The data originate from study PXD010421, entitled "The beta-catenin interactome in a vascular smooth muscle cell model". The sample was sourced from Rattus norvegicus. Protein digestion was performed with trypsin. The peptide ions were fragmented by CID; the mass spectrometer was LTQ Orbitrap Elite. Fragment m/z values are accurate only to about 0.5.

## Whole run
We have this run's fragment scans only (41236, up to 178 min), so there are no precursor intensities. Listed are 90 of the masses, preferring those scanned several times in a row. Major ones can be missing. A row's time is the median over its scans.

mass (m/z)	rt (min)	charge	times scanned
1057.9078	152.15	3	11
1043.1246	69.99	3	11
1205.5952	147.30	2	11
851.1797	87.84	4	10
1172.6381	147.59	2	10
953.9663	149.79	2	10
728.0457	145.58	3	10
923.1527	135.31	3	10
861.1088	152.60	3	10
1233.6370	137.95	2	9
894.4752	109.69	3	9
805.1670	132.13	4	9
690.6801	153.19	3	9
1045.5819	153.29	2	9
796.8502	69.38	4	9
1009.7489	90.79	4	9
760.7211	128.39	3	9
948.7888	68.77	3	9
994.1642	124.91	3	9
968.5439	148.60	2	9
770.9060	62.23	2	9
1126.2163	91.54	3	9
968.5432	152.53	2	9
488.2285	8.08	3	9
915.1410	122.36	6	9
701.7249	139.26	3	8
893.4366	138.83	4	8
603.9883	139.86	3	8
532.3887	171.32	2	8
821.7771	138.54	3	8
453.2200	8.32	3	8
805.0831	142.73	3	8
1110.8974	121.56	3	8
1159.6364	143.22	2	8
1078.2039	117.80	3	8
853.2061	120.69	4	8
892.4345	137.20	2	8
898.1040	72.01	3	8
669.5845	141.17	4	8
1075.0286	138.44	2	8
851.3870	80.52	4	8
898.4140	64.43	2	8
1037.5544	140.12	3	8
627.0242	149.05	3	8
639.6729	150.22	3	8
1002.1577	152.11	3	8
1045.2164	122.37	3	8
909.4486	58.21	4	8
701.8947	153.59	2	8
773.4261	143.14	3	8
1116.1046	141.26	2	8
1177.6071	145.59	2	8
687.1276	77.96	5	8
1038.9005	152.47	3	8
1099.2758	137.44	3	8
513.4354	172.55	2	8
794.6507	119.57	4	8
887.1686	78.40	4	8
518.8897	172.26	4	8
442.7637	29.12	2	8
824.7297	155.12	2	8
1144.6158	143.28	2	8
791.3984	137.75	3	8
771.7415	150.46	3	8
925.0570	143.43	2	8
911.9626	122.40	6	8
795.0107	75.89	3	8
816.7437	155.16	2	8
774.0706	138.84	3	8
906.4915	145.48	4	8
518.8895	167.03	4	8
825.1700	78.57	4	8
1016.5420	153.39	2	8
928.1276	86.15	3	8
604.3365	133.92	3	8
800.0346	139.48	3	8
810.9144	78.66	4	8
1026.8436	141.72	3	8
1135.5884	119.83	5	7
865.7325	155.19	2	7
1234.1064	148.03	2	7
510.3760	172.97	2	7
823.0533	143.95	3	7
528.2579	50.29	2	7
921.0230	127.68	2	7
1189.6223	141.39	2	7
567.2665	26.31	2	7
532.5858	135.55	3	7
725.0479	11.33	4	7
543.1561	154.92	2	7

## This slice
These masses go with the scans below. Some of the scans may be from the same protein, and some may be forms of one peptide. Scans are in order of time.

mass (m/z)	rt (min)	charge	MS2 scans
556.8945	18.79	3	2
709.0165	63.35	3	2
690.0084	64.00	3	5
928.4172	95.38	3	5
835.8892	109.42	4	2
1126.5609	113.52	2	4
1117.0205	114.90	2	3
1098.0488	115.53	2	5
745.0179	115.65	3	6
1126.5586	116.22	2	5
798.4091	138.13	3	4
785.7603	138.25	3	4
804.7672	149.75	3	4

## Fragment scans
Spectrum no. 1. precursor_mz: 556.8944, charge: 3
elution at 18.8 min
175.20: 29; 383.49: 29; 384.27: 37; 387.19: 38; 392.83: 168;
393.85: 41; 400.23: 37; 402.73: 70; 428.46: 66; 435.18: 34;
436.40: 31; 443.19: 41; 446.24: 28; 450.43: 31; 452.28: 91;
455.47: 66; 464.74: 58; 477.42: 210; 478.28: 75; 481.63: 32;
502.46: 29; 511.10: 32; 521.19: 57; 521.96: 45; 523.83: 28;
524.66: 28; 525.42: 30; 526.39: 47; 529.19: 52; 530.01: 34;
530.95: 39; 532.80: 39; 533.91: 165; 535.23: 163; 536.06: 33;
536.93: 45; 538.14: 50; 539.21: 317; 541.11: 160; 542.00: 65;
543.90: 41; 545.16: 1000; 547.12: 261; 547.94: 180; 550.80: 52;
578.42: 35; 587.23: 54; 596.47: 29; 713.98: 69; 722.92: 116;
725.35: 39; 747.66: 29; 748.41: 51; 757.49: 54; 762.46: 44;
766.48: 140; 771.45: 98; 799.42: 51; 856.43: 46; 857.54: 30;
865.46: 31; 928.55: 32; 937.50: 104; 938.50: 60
Suggested sequence: unidentified

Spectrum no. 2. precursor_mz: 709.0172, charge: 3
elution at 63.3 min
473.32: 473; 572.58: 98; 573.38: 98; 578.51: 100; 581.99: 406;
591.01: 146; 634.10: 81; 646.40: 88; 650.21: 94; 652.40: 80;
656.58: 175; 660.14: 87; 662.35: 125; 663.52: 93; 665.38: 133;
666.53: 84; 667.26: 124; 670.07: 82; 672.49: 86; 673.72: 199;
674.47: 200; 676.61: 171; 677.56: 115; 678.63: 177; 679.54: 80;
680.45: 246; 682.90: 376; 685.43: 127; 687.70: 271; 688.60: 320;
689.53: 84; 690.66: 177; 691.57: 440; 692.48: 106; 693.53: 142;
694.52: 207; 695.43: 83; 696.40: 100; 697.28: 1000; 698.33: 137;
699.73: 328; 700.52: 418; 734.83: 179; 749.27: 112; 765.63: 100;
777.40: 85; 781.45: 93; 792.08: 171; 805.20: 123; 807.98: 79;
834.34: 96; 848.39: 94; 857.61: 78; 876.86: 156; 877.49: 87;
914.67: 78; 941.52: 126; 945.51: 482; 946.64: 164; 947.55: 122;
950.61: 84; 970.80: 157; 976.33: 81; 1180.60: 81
Suggested sequence: no peptide assigned

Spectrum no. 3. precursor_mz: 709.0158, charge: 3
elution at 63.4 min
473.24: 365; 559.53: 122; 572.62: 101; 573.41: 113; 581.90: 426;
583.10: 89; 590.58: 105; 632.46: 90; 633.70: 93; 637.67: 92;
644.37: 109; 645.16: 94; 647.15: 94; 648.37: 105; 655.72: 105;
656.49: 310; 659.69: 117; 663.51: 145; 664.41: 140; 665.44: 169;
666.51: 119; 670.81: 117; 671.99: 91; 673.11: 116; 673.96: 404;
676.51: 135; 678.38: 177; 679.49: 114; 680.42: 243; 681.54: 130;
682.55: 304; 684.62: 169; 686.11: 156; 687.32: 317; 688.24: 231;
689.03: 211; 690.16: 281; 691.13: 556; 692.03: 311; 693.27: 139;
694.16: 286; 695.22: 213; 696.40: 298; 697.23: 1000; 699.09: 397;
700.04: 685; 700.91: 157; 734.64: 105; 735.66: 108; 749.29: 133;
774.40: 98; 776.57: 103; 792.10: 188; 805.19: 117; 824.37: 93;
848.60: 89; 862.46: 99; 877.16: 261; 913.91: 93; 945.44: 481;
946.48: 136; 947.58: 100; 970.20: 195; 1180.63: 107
Suggested sequence: NALISH[Carbamidomethyl]LDGTTPVC[Carbamidomethyl]EDIGR
Posterior probability: 35%
Next best: none of these, 65%
Annotation:
749.29  y6
945.44  y8 +PV
473.24  y8(2+)
913.91  y16(2+)
1180.63  b11
581.90  b11-H2O(2+)
946.48  y8 isotope

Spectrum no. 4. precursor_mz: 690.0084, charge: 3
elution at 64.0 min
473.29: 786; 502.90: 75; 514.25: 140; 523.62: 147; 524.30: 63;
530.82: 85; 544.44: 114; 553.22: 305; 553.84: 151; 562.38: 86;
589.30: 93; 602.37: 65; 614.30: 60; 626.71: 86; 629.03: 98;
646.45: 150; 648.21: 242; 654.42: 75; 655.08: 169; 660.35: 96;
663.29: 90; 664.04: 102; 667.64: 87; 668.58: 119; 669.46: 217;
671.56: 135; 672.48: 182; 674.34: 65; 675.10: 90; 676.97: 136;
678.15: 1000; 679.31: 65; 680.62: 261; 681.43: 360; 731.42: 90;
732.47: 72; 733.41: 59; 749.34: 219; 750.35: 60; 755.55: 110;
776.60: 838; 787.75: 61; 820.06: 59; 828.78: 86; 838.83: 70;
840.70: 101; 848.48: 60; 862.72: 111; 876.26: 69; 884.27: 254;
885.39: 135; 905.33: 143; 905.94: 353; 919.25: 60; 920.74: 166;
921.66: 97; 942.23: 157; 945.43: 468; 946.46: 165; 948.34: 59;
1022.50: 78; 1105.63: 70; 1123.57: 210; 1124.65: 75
Suggested sequence: NALISHLDGTTPVC[Carbamidomethyl]EDIGR
Posterior probability: 99%
Next best: none
Annotation:
589.30  y5
848.48  y7 +VC[Carbamidomethyl]
945.43  y8 +P
473.29  y8(2+)
523.62  y9(2+) +T
828.78  y15(2+)
942.23  y17(2+) +LI
1022.50  b10
1123.57  b11 +T
562.38  b11(2+)
862.72  b16(2+)
919.25  b17(2+) +I
776.60  y14-H2O(2+)
820.06  y15-H2O(2+)
502.90  b10-H2O(2+)
1105.63  b11-H2O
553.22  y15(3+) or b11-H2O(2+)
660.35  y12(2+) or b13(2+)
749.34  y6 or b7
946.46  y8 isotope
1124.65  b11 isotope

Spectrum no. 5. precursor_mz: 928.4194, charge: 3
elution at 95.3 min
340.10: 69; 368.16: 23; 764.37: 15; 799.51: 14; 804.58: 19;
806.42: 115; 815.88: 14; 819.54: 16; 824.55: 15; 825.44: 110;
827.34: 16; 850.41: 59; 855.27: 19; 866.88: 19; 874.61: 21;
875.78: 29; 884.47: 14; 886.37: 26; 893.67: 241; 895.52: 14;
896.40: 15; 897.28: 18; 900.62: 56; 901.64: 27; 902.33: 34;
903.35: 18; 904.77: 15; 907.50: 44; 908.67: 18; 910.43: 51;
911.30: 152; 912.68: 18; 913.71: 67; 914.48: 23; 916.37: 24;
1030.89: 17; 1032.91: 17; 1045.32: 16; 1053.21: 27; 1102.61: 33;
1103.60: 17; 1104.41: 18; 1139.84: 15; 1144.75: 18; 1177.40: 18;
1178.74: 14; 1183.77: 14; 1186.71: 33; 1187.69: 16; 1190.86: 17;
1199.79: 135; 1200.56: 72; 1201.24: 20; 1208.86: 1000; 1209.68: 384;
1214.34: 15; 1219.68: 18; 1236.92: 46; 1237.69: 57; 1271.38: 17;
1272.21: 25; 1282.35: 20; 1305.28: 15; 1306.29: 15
Suggested sequence: not identified

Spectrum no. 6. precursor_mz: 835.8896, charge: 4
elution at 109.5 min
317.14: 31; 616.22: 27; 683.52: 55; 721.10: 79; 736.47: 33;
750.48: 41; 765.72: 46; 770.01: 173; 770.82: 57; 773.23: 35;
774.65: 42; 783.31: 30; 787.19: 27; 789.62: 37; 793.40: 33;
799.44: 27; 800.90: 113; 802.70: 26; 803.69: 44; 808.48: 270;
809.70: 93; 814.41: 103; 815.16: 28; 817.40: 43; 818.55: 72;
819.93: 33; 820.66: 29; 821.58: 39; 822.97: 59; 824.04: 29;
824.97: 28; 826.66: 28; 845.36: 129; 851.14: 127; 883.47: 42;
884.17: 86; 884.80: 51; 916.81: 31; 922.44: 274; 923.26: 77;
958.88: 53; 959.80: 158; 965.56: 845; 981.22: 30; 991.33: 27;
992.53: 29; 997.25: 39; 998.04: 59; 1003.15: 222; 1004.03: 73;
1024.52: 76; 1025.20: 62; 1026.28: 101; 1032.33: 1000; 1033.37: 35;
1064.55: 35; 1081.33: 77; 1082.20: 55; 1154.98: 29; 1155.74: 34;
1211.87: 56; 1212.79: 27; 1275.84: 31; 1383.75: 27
Suggested sequence: SC[Carbamidomethyl]SIEDVQNFLSDC[Carbamidomethyl]TIHDGVAGVHFIYTR
Posterior probability: 99%
Next best: none
Annotation:
992.53  y8
981.22  y17(2+)
1024.52  y18(2+) +S
770.01  y20(3+) +FL
1211.87  y21(2+) +N
808.48  y21(3+)
1275.84  y22(2+) +Q
851.14  y22(3+)
884.17  y23(3+) +V
922.44  y24(3+) +D
965.56  y25(3+) +E
1003.15  y26(3+) +I
1032.33  y27(3+) +S
317.14  b3-H2O
773.23  b7-H2O

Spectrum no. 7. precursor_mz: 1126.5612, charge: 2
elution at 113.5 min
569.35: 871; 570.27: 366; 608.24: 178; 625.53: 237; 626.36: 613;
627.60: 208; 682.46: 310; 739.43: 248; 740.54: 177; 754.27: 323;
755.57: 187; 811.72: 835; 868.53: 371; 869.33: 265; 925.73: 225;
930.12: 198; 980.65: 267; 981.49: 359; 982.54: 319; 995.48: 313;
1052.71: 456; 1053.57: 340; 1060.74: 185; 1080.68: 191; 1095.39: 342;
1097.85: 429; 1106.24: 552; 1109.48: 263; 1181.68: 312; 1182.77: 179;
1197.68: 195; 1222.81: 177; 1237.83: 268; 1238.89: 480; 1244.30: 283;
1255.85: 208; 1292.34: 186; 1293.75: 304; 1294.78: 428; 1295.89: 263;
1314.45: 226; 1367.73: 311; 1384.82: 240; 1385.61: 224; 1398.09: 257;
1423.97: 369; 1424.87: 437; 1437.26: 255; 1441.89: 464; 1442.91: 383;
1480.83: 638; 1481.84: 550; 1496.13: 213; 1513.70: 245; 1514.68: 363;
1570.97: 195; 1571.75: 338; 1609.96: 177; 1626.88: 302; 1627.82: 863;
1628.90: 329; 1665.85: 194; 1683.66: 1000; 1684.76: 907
Suggested sequence: EYFGQFGEIEAIE[Carbamidomethyl]LPIDPK
Posterior probability: 60%
Next best: EYFGQFGEIEAIELPID[Carbamidomethyl]PK, 5%; none of these, 35%
Annotation for the leading candidate:
569.35  y5
682.46  y6 +L
868.53  y7 +E[Carbamidomethyl]
981.49  y8 +I
1052.71  y9 +A
1181.68  y10 +E
1294.78  y11 +I
1423.97  y12 +E
1480.83  y13 +G
1627.82  y14 +F
980.65  y17(2+) +FGQ
625.53  b5
1384.82  b12
1570.97  b13 +E[Carbamidomethyl]
1683.66  b14 +L
1609.96  y14-H2O
608.24  b5-NH3
754.27  b6-H2O
1665.85  b14-H2O
570.27  y5 isotope
869.33  y7 isotope
1053.57  y9 isotope
1182.77  y10 isotope
1295.89  y11 isotope
1481.84  y13 isotope
1628.90  y14 isotope
1684.76  b14 isotope

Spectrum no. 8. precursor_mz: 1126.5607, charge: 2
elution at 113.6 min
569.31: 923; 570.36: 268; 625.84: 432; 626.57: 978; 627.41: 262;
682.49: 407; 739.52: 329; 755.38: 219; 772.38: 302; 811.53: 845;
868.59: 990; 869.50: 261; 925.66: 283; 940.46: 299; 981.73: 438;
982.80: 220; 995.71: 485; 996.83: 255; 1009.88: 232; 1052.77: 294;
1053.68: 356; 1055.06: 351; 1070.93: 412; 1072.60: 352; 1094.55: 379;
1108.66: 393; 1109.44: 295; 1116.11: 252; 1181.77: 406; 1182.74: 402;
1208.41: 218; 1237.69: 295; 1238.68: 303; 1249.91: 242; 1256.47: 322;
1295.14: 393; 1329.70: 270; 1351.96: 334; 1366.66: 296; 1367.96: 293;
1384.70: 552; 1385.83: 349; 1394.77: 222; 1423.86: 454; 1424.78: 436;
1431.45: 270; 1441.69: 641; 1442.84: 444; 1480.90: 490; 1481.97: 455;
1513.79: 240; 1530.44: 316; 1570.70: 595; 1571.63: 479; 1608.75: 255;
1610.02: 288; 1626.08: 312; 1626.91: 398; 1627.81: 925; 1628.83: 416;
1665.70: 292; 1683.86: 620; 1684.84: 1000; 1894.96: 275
Suggested sequence: EYFGQFGEIEAIE[Carbamidomethyl]LPIDPK
Posterior probability: 60%
Next best: EYFGQFGEIEAIELPID[Carbamidomethyl]PK, 15%; none of these, 25%
Annotation for the leading candidate:
569.31  y5
682.49  y6 +L
868.59  y7 +E[Carbamidomethyl]
981.73  y8 +I
1052.77  y9 +A
1181.77  y10 +E
1423.86  y12 +EI
1480.90  y13 +G
1627.81  y14 +F
772.38  b6
1384.70  b12
1570.70  b13 +E[Carbamidomethyl]
1683.86  b14 +L
755.38  b6-NH3
940.46  b8-H2O
1366.66  b12-H2O
570.36  y5 isotope
869.50  y7 isotope
982.80  y8 isotope
1385.83  b12 isotope
1424.78  y12 isotope
1481.97  y13 isotope
1571.63  b13 isotope
1628.83  y14 isotope

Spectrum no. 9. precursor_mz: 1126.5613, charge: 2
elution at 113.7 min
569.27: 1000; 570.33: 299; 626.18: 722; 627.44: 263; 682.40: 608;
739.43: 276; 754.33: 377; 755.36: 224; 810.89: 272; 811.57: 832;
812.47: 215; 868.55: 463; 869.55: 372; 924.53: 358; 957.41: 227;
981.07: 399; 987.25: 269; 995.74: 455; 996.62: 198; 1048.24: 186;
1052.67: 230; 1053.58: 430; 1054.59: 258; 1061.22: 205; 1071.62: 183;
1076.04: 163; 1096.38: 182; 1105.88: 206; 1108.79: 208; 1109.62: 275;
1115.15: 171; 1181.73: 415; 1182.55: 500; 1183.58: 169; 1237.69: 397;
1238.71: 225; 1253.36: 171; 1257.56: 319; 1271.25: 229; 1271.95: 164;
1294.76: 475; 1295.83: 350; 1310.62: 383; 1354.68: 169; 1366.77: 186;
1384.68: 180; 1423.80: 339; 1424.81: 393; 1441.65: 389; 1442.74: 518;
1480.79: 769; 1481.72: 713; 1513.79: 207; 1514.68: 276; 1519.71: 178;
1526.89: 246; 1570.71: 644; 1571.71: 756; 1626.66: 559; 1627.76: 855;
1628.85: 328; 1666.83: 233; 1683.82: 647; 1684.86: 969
Suggested sequence: EYFGQFGEIEAIE[Carbamidomethyl]LPIDPK
Posterior probability: 50%
Next best: EYFGQFGEIE[Carbamidomethyl]AIELPIDPK, 20%; none of these, 30%
Annotation for the leading candidate:
569.27  y5
682.40  y6 +L
868.55  y7 +E[Carbamidomethyl]
1052.67  y9 +AI
1181.73  y10 +E
1294.76  y11 +I
1423.80  y12 +E
1480.79  y13 +G
1627.76  y14 +F
1071.62  b9
1384.68  b12 +EAI
1570.71  b13 +E[Carbamidomethyl]
1683.82  b14 +L
754.33  b6-H2O
1182.55  b10-H2O
1366.77  b12-H2O
1666.83  b14-NH3
570.33  y5 isotope
1295.83  y11 isotope
1481.72  y13 isotope
1571.71  b13 isotope
1628.85  y14 isotope

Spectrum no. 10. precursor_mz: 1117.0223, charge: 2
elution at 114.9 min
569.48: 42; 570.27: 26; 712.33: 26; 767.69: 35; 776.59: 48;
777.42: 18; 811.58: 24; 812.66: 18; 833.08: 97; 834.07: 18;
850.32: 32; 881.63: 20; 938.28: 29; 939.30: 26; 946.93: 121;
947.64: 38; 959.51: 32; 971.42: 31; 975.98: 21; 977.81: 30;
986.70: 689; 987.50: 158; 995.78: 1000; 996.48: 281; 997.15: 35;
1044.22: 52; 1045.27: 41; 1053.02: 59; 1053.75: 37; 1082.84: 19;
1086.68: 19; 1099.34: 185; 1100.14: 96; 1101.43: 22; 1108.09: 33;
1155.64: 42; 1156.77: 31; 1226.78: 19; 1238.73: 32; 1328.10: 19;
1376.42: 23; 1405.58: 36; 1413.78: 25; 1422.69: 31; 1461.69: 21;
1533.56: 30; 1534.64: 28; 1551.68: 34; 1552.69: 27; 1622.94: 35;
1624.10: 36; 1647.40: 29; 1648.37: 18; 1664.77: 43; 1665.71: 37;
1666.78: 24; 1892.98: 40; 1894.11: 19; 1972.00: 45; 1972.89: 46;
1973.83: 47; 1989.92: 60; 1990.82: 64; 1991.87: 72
Suggested sequence: EYFGQFGEIEAIELPIDPK, carrying a calcium ion in place of two protons (+37.947 Da) at an undetermined site
Posterior probability: 40%
Next best: none of these, 60%
Annotation:
569.48  y5
995.78  y9
1461.69  y13
996.48  b8
1238.73  b10 +IE
1422.69  b12 +AI
1551.68  b13 +E
1664.77  b14 +L
1989.92  b17 +PID
977.81  y9-H2O
1405.58  b12-NH3
1972.00  b17-H2O
1108.09  precursor-H2O(2+)
1552.69  b13 isotope
1665.71  b14 isotope
1990.82  b17 isotope

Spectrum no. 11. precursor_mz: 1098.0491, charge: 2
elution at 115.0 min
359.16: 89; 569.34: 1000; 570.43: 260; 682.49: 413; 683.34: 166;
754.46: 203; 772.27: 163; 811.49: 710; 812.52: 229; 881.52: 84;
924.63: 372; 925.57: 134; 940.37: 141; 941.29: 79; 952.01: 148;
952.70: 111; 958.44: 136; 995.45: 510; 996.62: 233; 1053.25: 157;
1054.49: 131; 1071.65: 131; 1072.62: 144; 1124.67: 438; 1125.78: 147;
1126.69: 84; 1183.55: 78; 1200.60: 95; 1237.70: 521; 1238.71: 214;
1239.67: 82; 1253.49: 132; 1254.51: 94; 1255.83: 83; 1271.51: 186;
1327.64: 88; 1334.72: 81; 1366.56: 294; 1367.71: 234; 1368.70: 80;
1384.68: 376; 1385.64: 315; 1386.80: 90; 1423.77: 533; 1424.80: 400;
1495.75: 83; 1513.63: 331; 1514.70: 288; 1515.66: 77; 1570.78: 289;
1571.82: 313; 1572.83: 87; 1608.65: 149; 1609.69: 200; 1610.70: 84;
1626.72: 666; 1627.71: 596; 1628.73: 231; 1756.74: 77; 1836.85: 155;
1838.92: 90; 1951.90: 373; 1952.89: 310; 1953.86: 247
Suggested sequence: EYFGQFGEIEAIELPIDPK
Posterior probability: 99%
Next best: none
Annotation:
359.16  y3 +DPK
569.34  y5 +PI
682.49  y6 +L
811.49  y7 +E
924.63  y8 +I
995.45  y9 +A
1124.67  y10 +E
1237.70  y11 +I
1423.77  y13 +GE
1570.78  y14 +F
952.01  y17(2+) +FGQ
772.27  b6
958.44  b8 +GE
1071.65  b9 +I
1200.60  b10 +E
1271.51  b11 +A
1384.68  b12 +I
1513.63  b13 +E
1626.72  b14 +L
1836.85  b16 +PI
1951.90  b17 +D
754.46  b6-H2O
940.37  b8-H2O
1183.55  b10-NH3
1253.49  b11-H2O
1495.75  b13-H2O
1608.65  b14-H2O
1609.69  b14-NH3
1366.56  b12-H2O or y12
570.43  y5 isotope
683.34  y6 isotope
812.52  y7 isotope
925.57  y8 isotope
996.62  y9 isotope
1125.78  y10 isotope
1238.71  y11 isotope
1385.64  b12 isotope
1424.80  y13 isotope
1514.70  b13 isotope
1571.82  y14 isotope
1610.70  b14-NH3 isotope
1627.71  b14 isotope
1952.89  b17 isotope

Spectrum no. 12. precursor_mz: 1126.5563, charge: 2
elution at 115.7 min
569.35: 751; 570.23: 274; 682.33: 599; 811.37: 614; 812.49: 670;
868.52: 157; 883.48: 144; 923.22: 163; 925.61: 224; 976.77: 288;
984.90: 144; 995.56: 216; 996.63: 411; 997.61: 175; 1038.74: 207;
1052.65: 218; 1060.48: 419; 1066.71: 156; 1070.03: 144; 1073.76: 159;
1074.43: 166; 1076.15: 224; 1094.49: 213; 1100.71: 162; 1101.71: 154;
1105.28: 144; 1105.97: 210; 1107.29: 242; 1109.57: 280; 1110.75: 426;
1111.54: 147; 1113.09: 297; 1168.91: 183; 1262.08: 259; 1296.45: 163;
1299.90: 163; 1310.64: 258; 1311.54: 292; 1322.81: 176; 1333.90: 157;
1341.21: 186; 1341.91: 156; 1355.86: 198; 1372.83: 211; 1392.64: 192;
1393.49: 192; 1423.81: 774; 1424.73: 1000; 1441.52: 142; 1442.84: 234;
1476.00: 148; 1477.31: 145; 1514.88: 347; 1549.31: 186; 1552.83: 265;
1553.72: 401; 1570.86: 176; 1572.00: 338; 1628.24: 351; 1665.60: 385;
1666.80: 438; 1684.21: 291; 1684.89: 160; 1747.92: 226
Suggested sequence: [Carbamidomethyl]-EYFGQFGEIEAIELPIDPK
Posterior probability: 25%
Next best: EYFGQFGE[Carbamidomethyl]IEAIELPIDPK, 5%; none of these, 70%
Annotation for the leading candidate:
569.35  y5
995.56  y9
1423.81  y13
1441.52  b12
812.49  b6-NH3
868.52  b7-H2O
1310.64  b11-H2O
1311.54  b11-NH3
1666.80  b14-NH3
682.33  b5 or y6
811.37  y7 or b6-H2O
1552.83  y14-H2O or b13-H2O
1570.86  y14 or b13
570.23  y5 isotope

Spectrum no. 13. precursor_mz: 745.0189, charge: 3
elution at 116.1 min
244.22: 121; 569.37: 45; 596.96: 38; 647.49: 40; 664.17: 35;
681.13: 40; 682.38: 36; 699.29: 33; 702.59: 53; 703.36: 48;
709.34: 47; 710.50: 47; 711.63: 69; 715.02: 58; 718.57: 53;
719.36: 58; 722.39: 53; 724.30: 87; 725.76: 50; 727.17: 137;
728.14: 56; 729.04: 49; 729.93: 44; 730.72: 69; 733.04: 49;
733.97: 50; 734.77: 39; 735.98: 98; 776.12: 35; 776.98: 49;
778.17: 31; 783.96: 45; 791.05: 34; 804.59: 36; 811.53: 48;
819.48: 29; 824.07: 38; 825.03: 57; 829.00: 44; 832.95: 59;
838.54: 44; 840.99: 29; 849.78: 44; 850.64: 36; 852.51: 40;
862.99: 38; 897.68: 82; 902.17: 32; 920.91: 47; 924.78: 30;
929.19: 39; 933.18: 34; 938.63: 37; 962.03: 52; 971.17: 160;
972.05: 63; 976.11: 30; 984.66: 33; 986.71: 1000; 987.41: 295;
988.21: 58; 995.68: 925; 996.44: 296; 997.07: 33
Against scan 11, this peptide measures about 37.95 Da heavier. Recurring here: scan 11's y5 and y7. Moved by the same mass, divided by the ion's charge: scan 11's y17(2+) to 971.17.
Suggested sequence: EYFGQFGEIEAIELPIDPK, carrying a calcium ion in place of two protons (+37.947 Da) at an undetermined site
Posterior probability: 90%
Next best: none
Annotation:
244.22  y2 +PK
569.37  y5 +PID
811.53  y7 +EL
897.68  y16(2+)
971.17  y17(2+) +F
986.71  b17-H2O(2+)
995.68  y9 or b17(2+)

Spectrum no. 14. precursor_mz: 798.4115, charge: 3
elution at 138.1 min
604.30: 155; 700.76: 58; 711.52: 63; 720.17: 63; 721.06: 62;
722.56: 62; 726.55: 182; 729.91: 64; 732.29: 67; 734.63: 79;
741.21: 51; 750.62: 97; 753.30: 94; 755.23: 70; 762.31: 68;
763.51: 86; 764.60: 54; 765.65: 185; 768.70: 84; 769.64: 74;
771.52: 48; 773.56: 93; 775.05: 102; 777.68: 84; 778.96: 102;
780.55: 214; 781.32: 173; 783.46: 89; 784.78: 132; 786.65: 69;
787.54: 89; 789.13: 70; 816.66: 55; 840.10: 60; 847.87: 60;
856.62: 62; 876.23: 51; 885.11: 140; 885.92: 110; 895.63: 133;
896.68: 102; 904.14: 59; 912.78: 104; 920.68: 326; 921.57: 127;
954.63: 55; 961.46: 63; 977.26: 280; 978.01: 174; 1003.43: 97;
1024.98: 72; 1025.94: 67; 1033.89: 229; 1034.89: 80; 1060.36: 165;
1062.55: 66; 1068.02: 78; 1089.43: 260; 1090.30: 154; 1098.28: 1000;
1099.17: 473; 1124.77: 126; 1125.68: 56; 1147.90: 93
Suggested sequence: VVELLADIVQNISLEDSQIEK with a potassium ion in place of a proton (+37.956 Da) (unlocalised)
Posterior probability: 35%
Next best: none of these, 65%
Annotation:
604.30  y5
961.46  y8 +LED
885.11  y15(2+)
920.68  y16(2+) +A
977.26  y17(2+) +L
1033.89  y18(2+) +L
1098.28  y19(2+) +E
1147.90  y20(2+) +V
773.56  b14(2+)
895.63  b16(2+) +ED

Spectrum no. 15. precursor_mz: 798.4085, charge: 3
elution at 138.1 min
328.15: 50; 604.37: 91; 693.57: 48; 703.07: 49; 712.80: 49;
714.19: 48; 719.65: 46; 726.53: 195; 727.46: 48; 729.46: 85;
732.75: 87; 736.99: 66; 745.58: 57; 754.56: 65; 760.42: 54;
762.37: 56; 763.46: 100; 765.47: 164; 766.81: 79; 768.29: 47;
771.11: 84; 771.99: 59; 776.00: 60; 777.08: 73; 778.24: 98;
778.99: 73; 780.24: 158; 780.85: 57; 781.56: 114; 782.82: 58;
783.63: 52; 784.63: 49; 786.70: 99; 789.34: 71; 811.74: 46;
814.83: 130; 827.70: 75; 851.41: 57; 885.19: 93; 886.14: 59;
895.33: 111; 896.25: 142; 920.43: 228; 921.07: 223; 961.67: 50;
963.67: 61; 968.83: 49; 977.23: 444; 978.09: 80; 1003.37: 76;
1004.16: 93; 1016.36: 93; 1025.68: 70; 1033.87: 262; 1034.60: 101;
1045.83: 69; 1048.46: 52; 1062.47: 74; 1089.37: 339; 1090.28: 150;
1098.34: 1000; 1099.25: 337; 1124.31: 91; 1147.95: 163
Suggested sequence: VVELLADIVQNISLEDSQIEK and a calcium ion in place of two protons (+37.947 Da), position not fixed by the fragments
Posterior probability: 90%
Next best: none
Annotation:
604.37  y5
961.67  y8 +LED
1048.46  y9 +S
885.19  y15(2+)
920.43  y16(2+) +A
977.23  y17(2+) +L
1033.87  y18(2+) +L
1098.34  y19(2+) +E
1147.95  y20(2+) +V
328.15  b3 +VVE
778.24  b7
895.33  b16(2+)
1124.31  b20(2+)
760.42  b7-H2O

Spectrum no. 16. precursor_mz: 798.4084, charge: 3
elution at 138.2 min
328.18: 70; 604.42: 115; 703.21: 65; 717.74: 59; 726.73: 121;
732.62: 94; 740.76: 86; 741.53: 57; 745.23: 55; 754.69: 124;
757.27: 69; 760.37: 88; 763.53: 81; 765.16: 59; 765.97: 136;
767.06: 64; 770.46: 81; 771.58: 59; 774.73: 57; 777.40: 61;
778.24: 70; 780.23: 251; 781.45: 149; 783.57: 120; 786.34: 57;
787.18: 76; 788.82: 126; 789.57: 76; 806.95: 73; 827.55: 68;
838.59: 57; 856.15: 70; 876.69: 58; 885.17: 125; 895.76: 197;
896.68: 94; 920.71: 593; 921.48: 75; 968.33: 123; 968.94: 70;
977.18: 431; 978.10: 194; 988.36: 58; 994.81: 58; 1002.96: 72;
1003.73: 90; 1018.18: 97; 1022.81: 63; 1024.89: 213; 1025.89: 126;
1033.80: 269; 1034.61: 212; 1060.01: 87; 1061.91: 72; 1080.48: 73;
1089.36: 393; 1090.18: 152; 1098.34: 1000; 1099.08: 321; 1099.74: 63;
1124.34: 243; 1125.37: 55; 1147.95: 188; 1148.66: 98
Same precursor as scan 15 and at about the same time. A modification may sit on another residue here, which would move the fragments between the two sites. Recurring here: scan 15's b20(2+), y5, y15(2+), y16(2+), y17(2+), y18(2+), y19(2+) and y20(2+).
Suggested sequence: VVELLADIVQNISLEDSQIEK with a calcium ion in place of two protons (+37.947 Da) (unlocalised)
Posterior probability: 90%
Next best: none
Annotation:
604.42  y5
827.55  y14(2+)
885.17  y15(2+) +D
920.71  y16(2+) +A
977.18  y17(2+) +L
1033.80  y18(2+) +L
1098.34  y19(2+) +E
1147.95  y20(2+) +V
328.18  b3 +VVE
1080.48  b10
754.69  b14(2+)
895.76  b16(2+) +E[Cation:Ca]D
1002.96  b18(2+) +SQ
1060.01  b19(2+) +I
1124.34  b20(2+) +E

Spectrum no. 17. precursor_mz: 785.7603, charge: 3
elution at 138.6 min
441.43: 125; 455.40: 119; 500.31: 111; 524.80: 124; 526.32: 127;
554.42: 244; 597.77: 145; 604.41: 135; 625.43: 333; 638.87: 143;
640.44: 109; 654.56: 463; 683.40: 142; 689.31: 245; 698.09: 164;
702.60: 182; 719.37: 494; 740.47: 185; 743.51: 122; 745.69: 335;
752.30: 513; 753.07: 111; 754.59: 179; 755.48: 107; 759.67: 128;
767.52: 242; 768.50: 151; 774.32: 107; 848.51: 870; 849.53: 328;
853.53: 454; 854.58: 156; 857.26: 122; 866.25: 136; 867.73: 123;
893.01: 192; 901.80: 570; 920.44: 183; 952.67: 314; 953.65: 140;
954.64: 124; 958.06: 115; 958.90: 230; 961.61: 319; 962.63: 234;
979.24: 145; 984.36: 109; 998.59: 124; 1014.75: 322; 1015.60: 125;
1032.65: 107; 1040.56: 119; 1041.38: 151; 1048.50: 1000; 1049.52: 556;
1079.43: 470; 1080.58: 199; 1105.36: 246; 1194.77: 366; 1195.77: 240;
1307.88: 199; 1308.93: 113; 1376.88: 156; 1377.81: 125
Compared with scan 16, this peptide measures about 37.94 Da lighter. Shared peaks include that scan's b14(2+) and y5. Shifted by that mass, divided by the ion's charge: scan 16's b18(2+) to 984.36, b19(2+) to 1040.56, b20(2+) to 1105.36, y15(2+) to 866.25, y16(2+) to 901.80.
Suggested sequence: VVELLADIVQNISLEDSQIEK
Posterior probability: 99%
Next best: none
Annotation:
604.41  y5
719.37  y6 +D
848.51  y7 +E
961.61  y8 +L
1048.50  y9 +S
524.80  y9(2+)
702.60  y12(2+) +QNI
752.30  y13(2+) +V
866.25  y15(2+) +DI
901.80  y16(2+) +A
958.06  y17(2+) +L
1014.75  y18(2+) +L
1079.43  y19(2+) +E
441.43  b4
554.42  b5 +L
625.43  b6 +A
740.47  b7 +D
853.53  b8 +I
952.67  b9 +V
1194.77  b11 +QN
1307.88  b12 +I
654.56  b12(2+)
698.09  b13(2+) +S
754.59  b14(2+) +L
984.36  b18(2+)
1040.56  b19(2+) +I
1105.36  b20(2+) +E
500.31  y4-NH3
1376.88  b13-H2O
745.69  b14-H2O(2+)
867.73  b16-H2O(2+)
849.53  y7 isotope
854.58  b8 isotope
953.65  b9 isotope
962.63  y8 isotope
1049.52  y9 isotope
1195.77  b11 isotope
1308.93  b12 isotope
1377.81  b13-H2O isotope

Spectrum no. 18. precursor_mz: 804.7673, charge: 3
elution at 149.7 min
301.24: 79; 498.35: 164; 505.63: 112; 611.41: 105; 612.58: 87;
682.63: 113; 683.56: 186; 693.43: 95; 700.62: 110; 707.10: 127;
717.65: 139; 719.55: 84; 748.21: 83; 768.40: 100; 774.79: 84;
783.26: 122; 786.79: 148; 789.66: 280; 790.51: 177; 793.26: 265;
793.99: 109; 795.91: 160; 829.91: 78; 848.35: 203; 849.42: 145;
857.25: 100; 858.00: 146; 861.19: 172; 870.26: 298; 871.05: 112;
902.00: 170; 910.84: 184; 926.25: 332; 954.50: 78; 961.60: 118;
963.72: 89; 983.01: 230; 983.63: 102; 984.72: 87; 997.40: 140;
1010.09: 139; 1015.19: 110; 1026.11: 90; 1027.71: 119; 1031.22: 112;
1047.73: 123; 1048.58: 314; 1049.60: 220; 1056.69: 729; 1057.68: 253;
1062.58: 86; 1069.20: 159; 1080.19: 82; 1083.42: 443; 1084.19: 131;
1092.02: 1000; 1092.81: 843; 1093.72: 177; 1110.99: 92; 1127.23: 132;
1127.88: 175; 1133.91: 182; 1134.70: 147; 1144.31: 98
Suggested sequence: [Carbamidomethyl]-VVELLADIVQNISLEDSQIEK
Posterior probability: 40%
Next best: none of these, 60%
Annotation:
719.55  y6
848.35  y7 +E
961.60  y8 +L
1048.58  y9 +S
498.35  b4
611.41  b5 +L
783.26  b14(2+)
1069.20  b19(2+)
1133.91  b20(2+) +E
717.65  b13-H2O(2+)
1049.60  y9 isotope

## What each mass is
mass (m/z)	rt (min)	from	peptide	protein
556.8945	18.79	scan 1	no label	-
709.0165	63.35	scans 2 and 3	NALISH[Carbamidomethyl]LDGTTPVC[Carbamidomethyl]EDIGR (only a guess)	Uqcrc1, if the peptide is right
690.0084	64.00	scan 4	NALISHLDGTTPVC[Carbamidomethyl]EDIGR	Uqcrc1
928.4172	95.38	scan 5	no label	-
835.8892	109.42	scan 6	SC[Carbamidomethyl]SIEDVQNFLSDC[Carbamidomethyl]TIHDGVAGVHFIYTR	Hnrnpf
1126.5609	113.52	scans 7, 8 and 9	EYFGQFGEIEAIE[Carbamidomethyl]LPIDPK (uncertain)	Hnrnpab, if the peptide is right
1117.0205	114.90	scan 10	EYFGQFGEIEAIELPIDPK plus a calcium ion in place of two protons (+37.947 Da), site not determined (only a guess)	Hnrnpab, if the peptide is right
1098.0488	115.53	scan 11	EYFGQFGEIEAIELPIDPK	Hnrnpab
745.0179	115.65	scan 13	EYFGQFGEIEAIELPIDPK, carrying a calcium ion in place of two protons (+37.947 Da) at an undetermined site	Hnrnpab
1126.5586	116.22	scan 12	[Carbamidomethyl]-EYFGQFGEIEAIELPIDPK (only a guess)	Hnrnpab, if the peptide is right
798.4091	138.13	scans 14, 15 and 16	VVELLADIVQNISLEDSQIEK with a calcium ion in place of two protons (+37.947 Da) (unlocalised)	Uqcrc1
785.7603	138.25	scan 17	VVELLADIVQNISLEDSQIEK	Uqcrc1
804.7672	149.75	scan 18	[Carbamidomethyl]-VVELLADIVQNISLEDSQIEK (only a guess)	Uqcrc1, if the peptide is right

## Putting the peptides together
- Scans 4, 15, 16 and 17: 2 peptides of Cytochrome b-c1 complex subunit 1, mitochondrial (Uqcrc1, Q68FY0). These scans cover residues 143-163 and 397-415 of its 480 residues. Scans 3, 14 and 18 may belong here too.